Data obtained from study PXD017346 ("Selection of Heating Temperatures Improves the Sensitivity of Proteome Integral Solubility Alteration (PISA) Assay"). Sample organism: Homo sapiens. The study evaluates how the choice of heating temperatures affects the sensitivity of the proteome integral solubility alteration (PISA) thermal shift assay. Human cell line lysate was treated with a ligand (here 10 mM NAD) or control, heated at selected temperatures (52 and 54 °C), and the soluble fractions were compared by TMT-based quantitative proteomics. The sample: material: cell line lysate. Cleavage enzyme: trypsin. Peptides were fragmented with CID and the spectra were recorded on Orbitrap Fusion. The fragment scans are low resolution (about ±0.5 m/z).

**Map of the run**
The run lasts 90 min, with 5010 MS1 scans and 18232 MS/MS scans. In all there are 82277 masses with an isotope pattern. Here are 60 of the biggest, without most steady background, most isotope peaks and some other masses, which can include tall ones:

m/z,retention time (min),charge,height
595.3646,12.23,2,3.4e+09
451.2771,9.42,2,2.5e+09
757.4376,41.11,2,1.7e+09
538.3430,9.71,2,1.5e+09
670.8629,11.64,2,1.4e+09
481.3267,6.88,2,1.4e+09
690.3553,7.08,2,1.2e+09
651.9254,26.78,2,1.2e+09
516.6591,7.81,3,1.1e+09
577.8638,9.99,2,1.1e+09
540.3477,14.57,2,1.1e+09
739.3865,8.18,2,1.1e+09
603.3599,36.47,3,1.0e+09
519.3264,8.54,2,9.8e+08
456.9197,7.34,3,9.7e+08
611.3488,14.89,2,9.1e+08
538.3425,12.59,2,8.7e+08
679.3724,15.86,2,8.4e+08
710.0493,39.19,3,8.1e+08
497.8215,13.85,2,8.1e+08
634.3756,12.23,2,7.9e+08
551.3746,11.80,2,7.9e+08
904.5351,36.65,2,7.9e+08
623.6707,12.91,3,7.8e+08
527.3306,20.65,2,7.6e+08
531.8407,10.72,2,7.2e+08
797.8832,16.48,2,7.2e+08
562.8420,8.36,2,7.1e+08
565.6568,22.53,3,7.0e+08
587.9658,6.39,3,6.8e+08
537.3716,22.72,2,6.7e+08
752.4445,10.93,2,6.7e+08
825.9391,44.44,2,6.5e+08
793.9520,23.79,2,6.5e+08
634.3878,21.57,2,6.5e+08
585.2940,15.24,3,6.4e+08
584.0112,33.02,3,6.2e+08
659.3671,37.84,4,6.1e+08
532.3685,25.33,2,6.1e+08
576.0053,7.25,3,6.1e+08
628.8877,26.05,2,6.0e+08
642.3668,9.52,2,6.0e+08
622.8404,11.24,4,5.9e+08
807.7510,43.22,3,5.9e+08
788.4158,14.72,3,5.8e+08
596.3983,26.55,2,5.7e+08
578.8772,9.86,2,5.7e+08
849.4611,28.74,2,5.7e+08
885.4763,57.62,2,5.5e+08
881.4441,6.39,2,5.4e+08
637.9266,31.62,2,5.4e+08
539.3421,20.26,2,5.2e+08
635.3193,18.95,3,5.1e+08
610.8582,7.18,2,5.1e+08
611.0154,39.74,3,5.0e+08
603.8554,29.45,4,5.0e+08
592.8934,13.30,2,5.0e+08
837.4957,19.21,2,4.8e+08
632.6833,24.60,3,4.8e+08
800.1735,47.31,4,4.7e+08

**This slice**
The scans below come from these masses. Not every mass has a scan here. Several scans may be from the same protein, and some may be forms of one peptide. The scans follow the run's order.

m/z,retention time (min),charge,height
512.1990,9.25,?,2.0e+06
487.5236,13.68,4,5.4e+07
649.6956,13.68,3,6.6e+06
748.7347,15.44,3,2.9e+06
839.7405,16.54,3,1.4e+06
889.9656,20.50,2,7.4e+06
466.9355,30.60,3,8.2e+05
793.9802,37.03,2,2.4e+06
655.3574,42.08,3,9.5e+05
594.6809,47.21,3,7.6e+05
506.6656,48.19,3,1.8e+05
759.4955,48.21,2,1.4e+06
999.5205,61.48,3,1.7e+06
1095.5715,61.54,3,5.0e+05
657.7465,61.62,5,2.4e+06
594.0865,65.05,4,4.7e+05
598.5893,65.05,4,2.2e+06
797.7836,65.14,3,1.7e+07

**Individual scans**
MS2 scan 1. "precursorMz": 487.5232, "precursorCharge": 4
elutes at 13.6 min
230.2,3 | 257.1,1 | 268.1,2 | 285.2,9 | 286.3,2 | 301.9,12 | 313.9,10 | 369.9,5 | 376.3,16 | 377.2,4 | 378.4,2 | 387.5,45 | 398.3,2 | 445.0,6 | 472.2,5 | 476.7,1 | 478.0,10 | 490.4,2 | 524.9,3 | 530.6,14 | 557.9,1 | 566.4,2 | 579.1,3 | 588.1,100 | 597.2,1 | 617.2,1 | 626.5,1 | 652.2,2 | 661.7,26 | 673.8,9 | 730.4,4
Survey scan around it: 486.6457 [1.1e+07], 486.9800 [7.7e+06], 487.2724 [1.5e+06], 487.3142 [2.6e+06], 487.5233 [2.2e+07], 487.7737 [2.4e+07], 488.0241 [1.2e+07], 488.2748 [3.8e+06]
Peak annotations:
m/z 376.3: y1 +K(tmt)
m/z 313.9: y3²⁺ +HL
m/z 387.5: y4²⁺ +F
m/z 445.0: y5²⁺ +D
m/z 673.8: y9²⁺
m/z 301.9: b3²⁺ +(tmt)-RTD
m/z 530.6: b7²⁺
m/z 588.1: b8²⁺ +D
m/z 661.7: b9²⁺ +F
m/z 377.2: y1+i
Suggested sequence: (tmt)-RTDLTQDDFHLK(tmt) (confidence 0.99)
From: Protein SAAL1 (SAAL1, Q96ER3)

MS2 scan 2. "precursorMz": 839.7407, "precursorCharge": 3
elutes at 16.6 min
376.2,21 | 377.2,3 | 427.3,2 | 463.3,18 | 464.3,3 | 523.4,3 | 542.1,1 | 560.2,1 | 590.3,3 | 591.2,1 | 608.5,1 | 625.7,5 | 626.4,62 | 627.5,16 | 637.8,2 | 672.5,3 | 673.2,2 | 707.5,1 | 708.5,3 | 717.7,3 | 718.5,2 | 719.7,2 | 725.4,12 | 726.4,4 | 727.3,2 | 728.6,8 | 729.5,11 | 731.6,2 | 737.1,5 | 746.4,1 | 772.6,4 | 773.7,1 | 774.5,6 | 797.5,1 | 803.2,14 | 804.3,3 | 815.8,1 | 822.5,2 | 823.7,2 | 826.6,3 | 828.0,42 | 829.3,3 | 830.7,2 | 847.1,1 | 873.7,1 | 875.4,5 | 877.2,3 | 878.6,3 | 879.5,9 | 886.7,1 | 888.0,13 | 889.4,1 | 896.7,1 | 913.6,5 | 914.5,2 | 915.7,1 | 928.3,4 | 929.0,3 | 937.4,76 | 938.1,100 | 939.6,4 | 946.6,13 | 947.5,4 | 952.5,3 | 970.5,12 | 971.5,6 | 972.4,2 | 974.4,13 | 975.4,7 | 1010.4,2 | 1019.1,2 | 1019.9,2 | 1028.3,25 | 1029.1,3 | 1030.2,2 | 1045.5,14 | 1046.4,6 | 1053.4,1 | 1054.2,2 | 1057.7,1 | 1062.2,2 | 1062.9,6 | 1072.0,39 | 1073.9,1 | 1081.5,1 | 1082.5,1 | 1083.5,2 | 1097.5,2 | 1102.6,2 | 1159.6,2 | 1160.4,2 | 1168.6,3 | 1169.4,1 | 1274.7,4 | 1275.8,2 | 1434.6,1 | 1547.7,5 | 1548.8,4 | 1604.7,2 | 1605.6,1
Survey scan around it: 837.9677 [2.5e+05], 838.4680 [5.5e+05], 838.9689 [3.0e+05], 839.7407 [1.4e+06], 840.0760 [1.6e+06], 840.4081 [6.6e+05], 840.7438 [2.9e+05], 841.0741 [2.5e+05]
Peak annotations:
m/z 376.2: y1 +K(tmt)
m/z 463.3: y2 +S
m/z 626.4: y3 +Y
m/z 725.4: y4 +V
m/z 826.6: y5 +T
m/z 913.6: y6 +S
m/z 970.5: y7 +G
m/z 737.1: y12²⁺
m/z 772.6: y13²⁺ +A
m/z 875.4: b5
m/z 974.4: b6 +V
m/z 1045.5: b7 +A
m/z 1102.6: b8 +G
m/z 1159.6: b9 +G
m/z 1434.6: b11 +DC(cam)
m/z 717.7: b11²⁺
m/z 1547.7: b12 +I
m/z 774.5: b12²⁺
m/z 803.2: b13²⁺ +G
m/z 946.6: b16²⁺ +STV
m/z 1028.3: b17²⁺ +Y
m/z 1072.0: b18²⁺ +S
m/z 952.5: y7-H2O
m/z 888.0: b15-H2O²⁺
m/z 937.4: b16-H2O²⁺
m/z 377.2: y1+i
m/z 464.3: y2+i
m/z 627.5: y3+i
m/z 726.4: y4+i
m/z 914.5: y6+i
m/z 971.5: y7+i
m/z 975.4: b6+i
m/z 1046.4: b7+i
m/z 1160.4: b9+i
m/z 1548.8: b12+i
Suggested sequence: (tmt)-EEEEEVAGGDC(cam)IGSTVYSK(tmt) (confidence 0.99)
From: Protein SAAL1 (SAAL1, Q96ER3)

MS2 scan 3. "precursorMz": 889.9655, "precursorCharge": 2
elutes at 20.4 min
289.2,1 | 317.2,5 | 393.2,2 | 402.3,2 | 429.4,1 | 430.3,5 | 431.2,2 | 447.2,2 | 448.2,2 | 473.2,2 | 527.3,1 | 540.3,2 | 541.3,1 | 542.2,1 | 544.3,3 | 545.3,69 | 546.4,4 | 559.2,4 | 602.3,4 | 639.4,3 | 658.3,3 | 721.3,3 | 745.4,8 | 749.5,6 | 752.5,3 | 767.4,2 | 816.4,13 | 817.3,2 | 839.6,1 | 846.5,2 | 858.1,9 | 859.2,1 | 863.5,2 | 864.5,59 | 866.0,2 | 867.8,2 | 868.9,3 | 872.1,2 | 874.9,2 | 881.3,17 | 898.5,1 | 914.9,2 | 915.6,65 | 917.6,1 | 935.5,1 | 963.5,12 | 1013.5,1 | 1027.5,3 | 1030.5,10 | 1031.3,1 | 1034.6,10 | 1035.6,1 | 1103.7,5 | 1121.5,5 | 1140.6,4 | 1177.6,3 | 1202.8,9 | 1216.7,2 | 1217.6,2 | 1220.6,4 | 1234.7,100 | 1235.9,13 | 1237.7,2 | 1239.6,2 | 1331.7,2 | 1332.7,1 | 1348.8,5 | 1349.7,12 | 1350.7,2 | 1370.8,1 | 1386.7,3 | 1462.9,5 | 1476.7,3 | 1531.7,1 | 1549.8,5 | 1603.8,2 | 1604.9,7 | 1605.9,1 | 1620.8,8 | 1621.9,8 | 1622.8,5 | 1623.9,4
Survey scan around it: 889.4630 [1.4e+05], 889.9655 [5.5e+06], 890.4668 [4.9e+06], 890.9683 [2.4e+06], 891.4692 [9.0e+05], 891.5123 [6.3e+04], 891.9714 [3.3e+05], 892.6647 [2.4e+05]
Peak annotations:
m/z 559.2: y4
m/z 658.3: y5 +V
m/z 745.4: y6 +S
m/z 816.4: y7 +A
m/z 915.6: y8 +V
m/z 1030.5: y9 +D
m/z 1177.6: y10 +F
m/z 1234.7: y11 +G
m/z 1349.7: y12 +D
m/z 1462.9: y13 +L
m/z 317.2: b1 +(tmt)-S
m/z 430.3: b2 +L
m/z 545.3: b3 +D
m/z 602.3: b4 +G
m/z 749.5: b5 +F
m/z 864.5: b6 +D
m/z 963.5: b7 +V
m/z 1034.6: b8 +A
m/z 1121.5: b9 +S
m/z 1220.6: b10 +V
m/z 1348.8: b11 +Q
m/z 1476.7: b12 +Q
m/z 1604.9: b13 +Q
m/z 1217.6: y11-NH3
m/z 1103.7: b9-H2O
m/z 402.3: a2
m/z 881.3: p-H2O²⁺
m/z 546.4: b3+i
m/z 817.3: y7+i
m/z 1031.3: y9+i
m/z 1035.6: b8+i
m/z 1350.7: y12+i
m/z 1605.9: b13+i
Suggested sequence: (tmt)-SLDGFDVASVQQQR (confidence 0.99)
From: Perilipin-3 (PLIN3, O60664)

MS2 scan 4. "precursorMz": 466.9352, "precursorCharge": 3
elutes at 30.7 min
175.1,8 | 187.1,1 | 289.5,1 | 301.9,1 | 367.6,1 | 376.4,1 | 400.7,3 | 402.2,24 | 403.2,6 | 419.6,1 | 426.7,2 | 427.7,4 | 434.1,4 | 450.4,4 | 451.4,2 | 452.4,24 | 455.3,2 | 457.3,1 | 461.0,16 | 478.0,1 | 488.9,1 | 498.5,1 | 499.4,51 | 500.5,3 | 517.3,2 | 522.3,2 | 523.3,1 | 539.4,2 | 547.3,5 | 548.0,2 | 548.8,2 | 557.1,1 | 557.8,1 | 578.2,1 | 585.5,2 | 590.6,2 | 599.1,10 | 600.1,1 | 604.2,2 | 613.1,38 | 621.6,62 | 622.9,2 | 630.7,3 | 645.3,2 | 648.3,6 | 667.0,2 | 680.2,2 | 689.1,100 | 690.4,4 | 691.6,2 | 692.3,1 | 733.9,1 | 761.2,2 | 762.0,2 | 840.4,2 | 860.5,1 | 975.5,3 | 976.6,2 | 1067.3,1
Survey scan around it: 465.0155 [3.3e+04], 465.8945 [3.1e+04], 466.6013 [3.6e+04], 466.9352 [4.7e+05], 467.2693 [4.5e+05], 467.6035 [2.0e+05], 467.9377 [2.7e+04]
Peak annotations:
m/z 175.1: y1 +R
m/z 402.2: y3 +VQ
m/z 426.7: y7²⁺
m/z 434.1: b2 +(tmt)-GF
m/z 547.3: b3 +I
m/z 648.3: b4 +T
m/z 860.5: b6 +IV
m/z 499.4: b7²⁺ +D(na)
m/z 613.1: b9²⁺ +VQ
m/z 461.0: p-H2O³⁺
m/z 403.2: y3+i
Suggested sequence: (tmt)-GFITIVDVQR, carrying a sodium ion in place of a proton (+21.982 Da) at an undetermined site (confidence 0.90)
From: Glycerol-3-phosphate dehydrogenase, mitochondrial (GPD2, P43304)

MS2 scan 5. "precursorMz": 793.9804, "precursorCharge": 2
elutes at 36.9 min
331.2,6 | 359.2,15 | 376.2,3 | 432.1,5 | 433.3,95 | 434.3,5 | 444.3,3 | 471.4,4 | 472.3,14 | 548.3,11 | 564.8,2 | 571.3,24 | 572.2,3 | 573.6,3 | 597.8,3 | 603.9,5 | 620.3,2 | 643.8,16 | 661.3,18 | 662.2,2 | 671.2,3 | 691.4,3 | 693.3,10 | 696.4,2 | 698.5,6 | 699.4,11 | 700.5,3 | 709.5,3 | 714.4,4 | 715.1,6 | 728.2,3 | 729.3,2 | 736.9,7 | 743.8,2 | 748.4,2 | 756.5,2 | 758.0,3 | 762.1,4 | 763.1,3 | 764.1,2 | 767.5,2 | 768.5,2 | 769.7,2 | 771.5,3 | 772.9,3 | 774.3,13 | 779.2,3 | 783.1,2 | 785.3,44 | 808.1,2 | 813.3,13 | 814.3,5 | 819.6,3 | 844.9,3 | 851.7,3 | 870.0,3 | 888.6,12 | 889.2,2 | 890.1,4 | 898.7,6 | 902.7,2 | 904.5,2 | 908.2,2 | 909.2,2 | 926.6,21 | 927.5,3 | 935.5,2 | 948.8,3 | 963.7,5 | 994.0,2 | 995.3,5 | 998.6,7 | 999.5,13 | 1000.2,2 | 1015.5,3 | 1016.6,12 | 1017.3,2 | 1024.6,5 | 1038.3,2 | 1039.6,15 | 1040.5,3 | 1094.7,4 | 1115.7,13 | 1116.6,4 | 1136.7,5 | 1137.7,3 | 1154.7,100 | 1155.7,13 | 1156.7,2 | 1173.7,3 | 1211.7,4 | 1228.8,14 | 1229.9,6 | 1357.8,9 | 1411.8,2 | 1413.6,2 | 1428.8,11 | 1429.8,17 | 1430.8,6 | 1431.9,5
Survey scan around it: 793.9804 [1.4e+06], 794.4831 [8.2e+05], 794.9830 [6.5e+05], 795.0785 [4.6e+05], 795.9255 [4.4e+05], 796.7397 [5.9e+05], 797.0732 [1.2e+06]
Peak annotations:
m/z 376.2: y1 +K(tmt)
m/z 433.3: y2 +G
m/z 548.3: y3 +D
m/z 661.3: y4 +L
m/z 888.6: y6 +NL
m/z 1016.6: y7 +Q
m/z 1115.7: y8 +V
m/z 1228.8: y9 +L
m/z 359.2: b1 +(tmt)-E
m/z 472.3: b2 +L
m/z 571.3: b3 +V
m/z 699.4: b4 +Q
m/z 813.3: b5 +N
m/z 926.6: b6 +L
m/z 1039.6: b7 +L
m/z 1154.7: b8 +D
m/z 756.5: y5-H2O
m/z 998.6: y7-H2O
m/z 999.5: y7-NH3
m/z 1136.7: b8-H2O
m/z 331.2: a1
m/z 444.3: a2
m/z 785.3: p-H2O²⁺
m/z 434.3: y2+i
m/z 572.2: b3+i
m/z 662.2: y4+i
m/z 700.5: b4+i
m/z 814.3: b5+i
m/z 927.5: b6+i
m/z 1040.5: b7+i
m/z 1116.6: y8+i
m/z 1155.7: b8+i
m/z 1229.9: y9+i
Suggested sequence: (tmt)-ELVQNLLDGK(tmt) (confidence 0.99)
From: Transcription initiation factor TFIID subunit 4 (TAF4, O00268)

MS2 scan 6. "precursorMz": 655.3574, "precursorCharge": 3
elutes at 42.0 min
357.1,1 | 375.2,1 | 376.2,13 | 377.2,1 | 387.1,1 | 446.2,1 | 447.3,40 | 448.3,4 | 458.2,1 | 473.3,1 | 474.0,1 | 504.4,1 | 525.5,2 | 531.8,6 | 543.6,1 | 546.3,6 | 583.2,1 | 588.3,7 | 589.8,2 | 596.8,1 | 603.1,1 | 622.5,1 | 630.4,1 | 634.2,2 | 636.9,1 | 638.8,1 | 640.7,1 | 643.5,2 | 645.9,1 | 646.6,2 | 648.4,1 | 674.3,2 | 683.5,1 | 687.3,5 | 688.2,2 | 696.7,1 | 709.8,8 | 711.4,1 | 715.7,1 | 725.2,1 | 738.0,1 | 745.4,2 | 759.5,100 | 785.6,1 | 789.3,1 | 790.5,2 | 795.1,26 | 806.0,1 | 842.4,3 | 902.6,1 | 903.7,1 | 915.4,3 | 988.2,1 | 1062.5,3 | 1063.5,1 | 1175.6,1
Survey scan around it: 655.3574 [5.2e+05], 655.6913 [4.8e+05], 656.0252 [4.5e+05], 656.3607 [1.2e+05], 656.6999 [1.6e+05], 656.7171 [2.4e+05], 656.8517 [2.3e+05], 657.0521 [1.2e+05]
Peak annotations:
m/z 376.2: y1 +K(tmt)
m/z 447.3: y2 +A
m/z 546.3: y3 +V
m/z 687.3: b4
m/z 915.4: b6 +PM
m/z 1062.5: b7 +F
m/z 531.8: b7²⁺
m/z 588.3: b8²⁺ +L
m/z 709.8: b10²⁺ +DQ
m/z 759.5: b11²⁺ +V
m/z 795.1: b12²⁺ +A
m/z 377.2: y1+i
m/z 448.3: y2+i
m/z 688.2: b4+i
m/z 1063.5: b7+i
Suggested sequence: (tmt)-N(deam)DLNPMFLDQVAK(tmt) (confidence 0.55); else (tmt)-NDLN(deam)PMFLDQVAK(tmt) (confidence 0.40)
From: Phospholipase A-2-activating protein (PLAA, Q9Y263)

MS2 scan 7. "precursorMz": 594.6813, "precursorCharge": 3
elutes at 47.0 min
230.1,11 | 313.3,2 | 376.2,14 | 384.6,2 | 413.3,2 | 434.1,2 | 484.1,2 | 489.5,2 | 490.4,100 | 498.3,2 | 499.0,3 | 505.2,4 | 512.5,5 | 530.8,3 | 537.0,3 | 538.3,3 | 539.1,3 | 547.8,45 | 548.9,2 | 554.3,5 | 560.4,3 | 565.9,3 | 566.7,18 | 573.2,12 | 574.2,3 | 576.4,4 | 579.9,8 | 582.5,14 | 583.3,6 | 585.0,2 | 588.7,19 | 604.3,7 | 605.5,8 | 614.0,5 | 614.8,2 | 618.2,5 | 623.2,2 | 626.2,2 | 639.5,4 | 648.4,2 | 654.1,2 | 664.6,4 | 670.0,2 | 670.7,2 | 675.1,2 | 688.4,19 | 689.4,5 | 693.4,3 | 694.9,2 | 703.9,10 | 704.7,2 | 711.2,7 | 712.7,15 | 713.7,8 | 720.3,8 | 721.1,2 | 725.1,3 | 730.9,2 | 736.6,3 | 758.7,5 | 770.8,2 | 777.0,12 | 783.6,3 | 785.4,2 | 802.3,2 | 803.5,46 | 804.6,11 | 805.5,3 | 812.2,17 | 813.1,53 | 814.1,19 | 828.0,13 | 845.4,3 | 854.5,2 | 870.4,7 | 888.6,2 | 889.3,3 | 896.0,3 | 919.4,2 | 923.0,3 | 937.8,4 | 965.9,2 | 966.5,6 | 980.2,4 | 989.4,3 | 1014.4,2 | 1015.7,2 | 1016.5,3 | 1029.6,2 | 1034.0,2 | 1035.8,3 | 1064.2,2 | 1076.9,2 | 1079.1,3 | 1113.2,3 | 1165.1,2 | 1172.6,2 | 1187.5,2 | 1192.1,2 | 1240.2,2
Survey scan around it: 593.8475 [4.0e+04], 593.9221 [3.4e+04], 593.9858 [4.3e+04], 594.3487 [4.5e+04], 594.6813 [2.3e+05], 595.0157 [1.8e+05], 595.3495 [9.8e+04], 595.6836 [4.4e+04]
Peak annotations: none
Suggested sequence: not identified

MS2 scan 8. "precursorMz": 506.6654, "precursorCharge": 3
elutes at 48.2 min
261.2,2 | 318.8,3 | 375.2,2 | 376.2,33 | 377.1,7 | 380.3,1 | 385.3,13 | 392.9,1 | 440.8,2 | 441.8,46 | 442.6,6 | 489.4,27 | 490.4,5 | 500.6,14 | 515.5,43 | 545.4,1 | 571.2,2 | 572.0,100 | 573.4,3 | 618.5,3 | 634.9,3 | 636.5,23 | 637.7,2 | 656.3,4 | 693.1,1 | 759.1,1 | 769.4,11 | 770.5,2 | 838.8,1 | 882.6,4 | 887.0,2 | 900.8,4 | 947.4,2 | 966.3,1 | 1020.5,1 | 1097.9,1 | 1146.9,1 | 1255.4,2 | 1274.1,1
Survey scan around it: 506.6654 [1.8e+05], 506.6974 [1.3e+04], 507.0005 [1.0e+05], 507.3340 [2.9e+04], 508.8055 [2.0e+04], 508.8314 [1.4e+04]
Peak annotations:
m/z 376.2: y1 +K(tmt)
m/z 489.4: y2 +L
m/z 636.5: y3 +F
m/z 318.8: y3²⁺
m/z 375.2: y4²⁺ +L
m/z 656.3: b5
m/z 769.4: b6 +L
m/z 385.3: b6²⁺
m/z 882.6: b7 +L
m/z 441.8: b7²⁺
m/z 515.5: b8²⁺ +F
m/z 572.0: b9²⁺ +L
m/z 618.5: y3-H2O
m/z 377.1: y1+i
m/z 490.4: y2+i
m/z 637.7: y3+i
m/z 770.5: b6+i
Suggested sequence: (tmt)-AAQVGLLFLK(tmt) (confidence 0.99)
From: TELO2-interacting protein 2 (TTI2, Q6NXR4)

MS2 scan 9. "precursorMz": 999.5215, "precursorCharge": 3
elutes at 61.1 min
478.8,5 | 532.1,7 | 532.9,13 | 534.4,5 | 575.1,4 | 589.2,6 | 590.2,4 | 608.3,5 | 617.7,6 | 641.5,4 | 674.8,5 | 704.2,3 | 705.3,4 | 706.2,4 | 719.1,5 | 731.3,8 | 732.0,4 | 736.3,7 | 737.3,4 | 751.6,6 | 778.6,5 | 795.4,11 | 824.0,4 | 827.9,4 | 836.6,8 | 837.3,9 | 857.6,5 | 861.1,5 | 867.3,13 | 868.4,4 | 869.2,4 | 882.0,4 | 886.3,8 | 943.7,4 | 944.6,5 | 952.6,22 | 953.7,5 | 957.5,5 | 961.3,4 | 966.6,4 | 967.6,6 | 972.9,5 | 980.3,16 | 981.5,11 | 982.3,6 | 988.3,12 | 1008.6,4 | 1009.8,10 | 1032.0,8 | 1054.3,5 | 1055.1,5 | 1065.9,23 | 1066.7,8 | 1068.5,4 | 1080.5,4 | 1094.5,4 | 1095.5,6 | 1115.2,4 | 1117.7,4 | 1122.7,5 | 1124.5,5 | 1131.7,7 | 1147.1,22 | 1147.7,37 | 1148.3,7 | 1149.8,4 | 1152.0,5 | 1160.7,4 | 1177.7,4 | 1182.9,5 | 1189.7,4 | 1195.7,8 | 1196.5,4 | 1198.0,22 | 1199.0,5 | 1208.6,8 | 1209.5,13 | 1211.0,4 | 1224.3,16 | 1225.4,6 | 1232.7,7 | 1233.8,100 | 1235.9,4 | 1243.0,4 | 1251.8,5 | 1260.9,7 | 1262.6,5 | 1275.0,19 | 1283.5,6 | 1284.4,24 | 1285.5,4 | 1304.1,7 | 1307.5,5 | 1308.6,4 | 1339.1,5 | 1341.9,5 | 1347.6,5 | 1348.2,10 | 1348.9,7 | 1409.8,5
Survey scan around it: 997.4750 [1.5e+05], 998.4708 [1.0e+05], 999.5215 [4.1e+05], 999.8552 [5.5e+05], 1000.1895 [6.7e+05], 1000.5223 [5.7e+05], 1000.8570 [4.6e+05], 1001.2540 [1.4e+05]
Peak annotations:
m/z 608.3: y5
m/z 736.3: y6 +Q
m/z 867.3: y7 +M
m/z 980.3: y8 +L
m/z 1208.6: y10 +DL
m/z 1307.5: y11 +V
m/z 641.5: b4
m/z 778.6: b5 +H
m/z 1233.8: b10
m/z 731.3: b12²⁺ +LN
m/z 795.4: b13²⁺ +Q
m/z 952.6: b16²⁺ +TVD
m/z 1065.9: b18²⁺ +LL
m/z 836.6: b14-H2O²⁺
m/z 737.3: y6+i
m/z 868.4: y7+i
m/z 981.5: y8+i
m/z 1308.6: y11+i
Suggested sequence: (tmt)-LIGQHLN(deam)GLGLNQTVDLLMQESGC(cam)R (confidence 0.80)
From: WD repeat-containing protein 26 (WDR26, Q9H7D7), if the peptide is right

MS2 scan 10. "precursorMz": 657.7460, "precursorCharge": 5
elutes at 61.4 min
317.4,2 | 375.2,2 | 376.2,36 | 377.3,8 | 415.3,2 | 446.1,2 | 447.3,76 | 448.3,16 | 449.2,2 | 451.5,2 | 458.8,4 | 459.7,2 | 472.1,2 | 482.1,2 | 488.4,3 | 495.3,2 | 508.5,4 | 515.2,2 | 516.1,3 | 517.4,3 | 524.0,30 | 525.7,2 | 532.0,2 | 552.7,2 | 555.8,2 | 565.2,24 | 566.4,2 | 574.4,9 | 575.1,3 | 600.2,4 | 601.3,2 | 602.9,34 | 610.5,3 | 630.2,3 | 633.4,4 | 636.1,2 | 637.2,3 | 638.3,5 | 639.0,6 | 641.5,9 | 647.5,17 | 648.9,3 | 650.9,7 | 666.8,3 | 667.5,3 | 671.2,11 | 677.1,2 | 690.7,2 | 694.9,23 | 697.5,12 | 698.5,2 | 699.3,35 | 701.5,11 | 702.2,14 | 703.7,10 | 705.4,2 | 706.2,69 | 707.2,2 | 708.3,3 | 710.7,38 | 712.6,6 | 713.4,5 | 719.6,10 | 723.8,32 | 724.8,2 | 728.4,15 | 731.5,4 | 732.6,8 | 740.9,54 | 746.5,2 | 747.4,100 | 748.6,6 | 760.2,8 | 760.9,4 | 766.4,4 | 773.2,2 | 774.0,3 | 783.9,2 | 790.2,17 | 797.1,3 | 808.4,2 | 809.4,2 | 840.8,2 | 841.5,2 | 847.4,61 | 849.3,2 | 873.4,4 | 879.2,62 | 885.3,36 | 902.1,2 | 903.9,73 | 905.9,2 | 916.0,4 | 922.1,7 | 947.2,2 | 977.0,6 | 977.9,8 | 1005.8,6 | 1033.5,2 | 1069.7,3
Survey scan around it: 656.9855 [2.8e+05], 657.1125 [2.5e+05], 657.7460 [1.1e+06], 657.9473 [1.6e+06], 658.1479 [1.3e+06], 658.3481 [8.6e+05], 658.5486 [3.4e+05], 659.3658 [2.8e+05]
Peak annotations:
m/z 376.2: y1 +K(tmt)
m/z 447.3: y2 +A
m/z 633.4: y3 +W
m/z 747.4: y4 +N
m/z 524.0: y8²⁺
m/z 574.4: y9²⁺ +T
m/z 847.4: b13²⁺
m/z 903.9: b14²⁺ +I
m/z 377.3: y1+i
m/z 448.3: y2+i
Suggested sequence: (tmt)-SGPFGQLFRPDNFIFGQTGAGNNWAK(tmt) (confidence 0.99)
From: Tubulin beta-6 chain (TUBB6, Q9BUF5)

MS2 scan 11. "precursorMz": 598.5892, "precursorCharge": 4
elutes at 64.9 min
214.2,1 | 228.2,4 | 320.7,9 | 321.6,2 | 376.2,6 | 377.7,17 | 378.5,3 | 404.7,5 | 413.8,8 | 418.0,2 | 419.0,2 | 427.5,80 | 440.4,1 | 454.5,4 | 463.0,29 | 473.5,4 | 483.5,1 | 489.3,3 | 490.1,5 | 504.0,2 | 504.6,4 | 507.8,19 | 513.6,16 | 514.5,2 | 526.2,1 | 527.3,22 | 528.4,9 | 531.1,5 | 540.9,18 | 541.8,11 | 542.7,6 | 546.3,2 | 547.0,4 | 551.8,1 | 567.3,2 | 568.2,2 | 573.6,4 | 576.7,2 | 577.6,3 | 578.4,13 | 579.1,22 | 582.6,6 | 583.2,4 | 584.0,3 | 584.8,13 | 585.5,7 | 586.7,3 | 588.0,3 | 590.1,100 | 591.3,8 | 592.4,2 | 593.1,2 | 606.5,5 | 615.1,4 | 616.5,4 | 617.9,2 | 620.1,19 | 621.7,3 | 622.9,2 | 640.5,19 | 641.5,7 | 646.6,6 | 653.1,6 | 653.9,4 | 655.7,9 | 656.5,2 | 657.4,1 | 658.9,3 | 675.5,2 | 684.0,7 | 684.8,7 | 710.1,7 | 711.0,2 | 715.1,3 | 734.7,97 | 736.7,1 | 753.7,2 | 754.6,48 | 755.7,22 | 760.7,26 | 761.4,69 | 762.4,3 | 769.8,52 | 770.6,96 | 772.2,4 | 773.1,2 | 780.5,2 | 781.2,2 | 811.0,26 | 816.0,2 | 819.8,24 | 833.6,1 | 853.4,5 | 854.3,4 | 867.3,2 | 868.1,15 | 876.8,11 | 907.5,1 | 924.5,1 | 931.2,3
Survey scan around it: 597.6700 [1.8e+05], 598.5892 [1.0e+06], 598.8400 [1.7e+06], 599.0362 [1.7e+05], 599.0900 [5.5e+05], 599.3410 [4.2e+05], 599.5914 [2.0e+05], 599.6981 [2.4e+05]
Peak annotations:
m/z 620.1: y10²⁺
m/z 413.8: y10³⁺
m/z 734.7: y12²⁺ +TQ
m/z 769.8: y13²⁺ +A
m/z 819.8: y14²⁺ +V
m/z 876.8: y15²⁺ +N
m/z 584.8: y15³⁺
m/z 527.3: b3 +(tmt)-LAL
m/z 640.5: b4 +L
m/z 754.6: b5 +N
m/z 427.5: b6²⁺ +V
m/z 463.0: b7²⁺ +A
m/z 655.7: b11²⁺
m/z 513.6: y13³⁺ or b8²⁺
m/z 528.4: b3+i
m/z 641.5: b4+i
m/z 755.7: b5+i
Suggested sequence: (tmt)-LALLNVATQGVHLWDLQDR (confidence 0.99)
From: WD repeat-containing protein 26 (WDR26, Q9H7D7)

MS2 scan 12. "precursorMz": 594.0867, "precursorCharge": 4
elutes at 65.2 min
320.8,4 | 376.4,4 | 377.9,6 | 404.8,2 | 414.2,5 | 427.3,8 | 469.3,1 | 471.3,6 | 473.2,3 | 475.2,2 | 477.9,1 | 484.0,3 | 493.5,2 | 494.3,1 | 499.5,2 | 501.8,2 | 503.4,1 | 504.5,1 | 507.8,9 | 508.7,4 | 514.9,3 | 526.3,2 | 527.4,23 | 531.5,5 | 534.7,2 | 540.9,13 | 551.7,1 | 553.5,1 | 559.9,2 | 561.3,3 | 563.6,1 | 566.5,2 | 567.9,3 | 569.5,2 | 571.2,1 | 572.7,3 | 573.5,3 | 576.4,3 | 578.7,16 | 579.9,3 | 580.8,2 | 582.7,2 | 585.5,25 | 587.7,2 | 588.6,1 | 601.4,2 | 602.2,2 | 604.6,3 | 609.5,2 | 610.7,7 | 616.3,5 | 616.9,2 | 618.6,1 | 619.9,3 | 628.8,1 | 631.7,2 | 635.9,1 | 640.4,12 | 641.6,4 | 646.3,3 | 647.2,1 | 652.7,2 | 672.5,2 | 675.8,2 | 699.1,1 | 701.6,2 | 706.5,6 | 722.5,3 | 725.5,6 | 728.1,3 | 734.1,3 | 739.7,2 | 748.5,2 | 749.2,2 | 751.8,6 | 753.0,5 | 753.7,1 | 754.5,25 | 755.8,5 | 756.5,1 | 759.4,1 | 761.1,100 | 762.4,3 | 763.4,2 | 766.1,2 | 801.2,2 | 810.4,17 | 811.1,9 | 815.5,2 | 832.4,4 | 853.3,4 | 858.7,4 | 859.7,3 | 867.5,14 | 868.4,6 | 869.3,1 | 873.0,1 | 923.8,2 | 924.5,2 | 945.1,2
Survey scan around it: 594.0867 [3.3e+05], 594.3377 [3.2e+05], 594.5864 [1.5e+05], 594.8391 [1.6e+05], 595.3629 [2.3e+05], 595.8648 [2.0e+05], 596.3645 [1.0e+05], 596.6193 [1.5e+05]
Relative to scan 11, this peptide measures about 18.01 Da lighter. Recurring here: scan 11's b3, b4, b5, b6²⁺ and y10²⁺. Moved by the same mass, divided by the ion's charge: that scan's y12²⁺ to 725.5, y13²⁺ to 761.1, y14²⁺ to 810.4, y15²⁺ to 867.5, y15³⁺ to 578.7.
Peak annotations:
m/z 832.4: y6
m/z 619.9: y10²⁺
m/z 725.5: y12²⁺ +T(-h2o)Q
m/z 761.1: y13²⁺ +A
m/z 507.8: y13³⁺
m/z 810.4: y14²⁺ +V
m/z 540.9: y14³⁺
m/z 867.5: y15²⁺ +N
m/z 578.7: y15³⁺
m/z 414.2: b2 +(tmt)-LA
m/z 527.4: b3 +L
m/z 640.4: b4 +L
m/z 754.5: b5 +N
m/z 427.3: b6²⁺ +V
m/z 641.6: b4+i
Suggested sequence: (tmt)-LALLNVAT(-h2o)QGVHLWDLQDR (confidence 0.85)
From: WD repeat-containing protein 26 (WDR26, Q9H7D7)

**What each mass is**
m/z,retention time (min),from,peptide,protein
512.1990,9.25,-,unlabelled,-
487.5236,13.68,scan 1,(tmt)-RTDLTQDDFHLK(tmt),SAAL1
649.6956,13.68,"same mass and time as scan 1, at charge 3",(tmt)-RTDLTQDDFHLK(tmt),SAAL1
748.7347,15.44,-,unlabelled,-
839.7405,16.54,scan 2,(tmt)-EEEEEVAGGDC(cam)IGSTVYSK(tmt),SAAL1
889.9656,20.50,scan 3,(tmt)-SLDGFDVASVQQQR,PLIN3
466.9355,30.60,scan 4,(tmt)-GFITIVDVQR with a sodium ion in place of a proton (+21.982 Da); the site is not settled,GPD2
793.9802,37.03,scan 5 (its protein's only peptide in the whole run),(tmt)-ELVQNLLDGK(tmt),TAF4 (rests on one peptide)
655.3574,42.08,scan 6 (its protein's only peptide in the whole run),(tmt)-N(deam)DLNPMFLDQVAK(tmt) (site uncertain),PLAA (rests on one peptide)
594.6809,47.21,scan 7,unlabelled,-
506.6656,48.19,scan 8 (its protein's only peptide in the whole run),(tmt)-AAQVGLLFLK(tmt),TTI2 (rests on one peptide)
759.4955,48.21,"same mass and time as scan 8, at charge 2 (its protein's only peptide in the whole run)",(tmt)-AAQVGLLFLK(tmt),TTI2 (rests on one peptide)
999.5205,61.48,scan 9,(tmt)-LIGQHLN(deam)GLGLNQTVDLLMQESGC(cam)R (uncertain),"WDR26, if the peptide is right"
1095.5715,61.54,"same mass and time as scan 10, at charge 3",(tmt)-SGPFGQLFRPDNFIFGQTGAGNNWAK(tmt),TUBB6
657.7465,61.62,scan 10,(tmt)-SGPFGQLFRPDNFIFGQTGAGNNWAK(tmt),TUBB6
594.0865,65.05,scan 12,(tmt)-LALLNVAT(-h2o)QGVHLWDLQDR,WDR26
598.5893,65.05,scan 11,(tmt)-LALLNVATQGVHLWDLQDR,WDR26
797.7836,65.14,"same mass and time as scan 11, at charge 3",(tmt)-LALLNVATQGVHLWDLQDR,WDR26

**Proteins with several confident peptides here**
- Scans 1 and 2: 2 peptides of Protein SAAL1 (SAAL1, Q96ER3). These scans cover residues 15-33 and 383-394 of its 474 residues.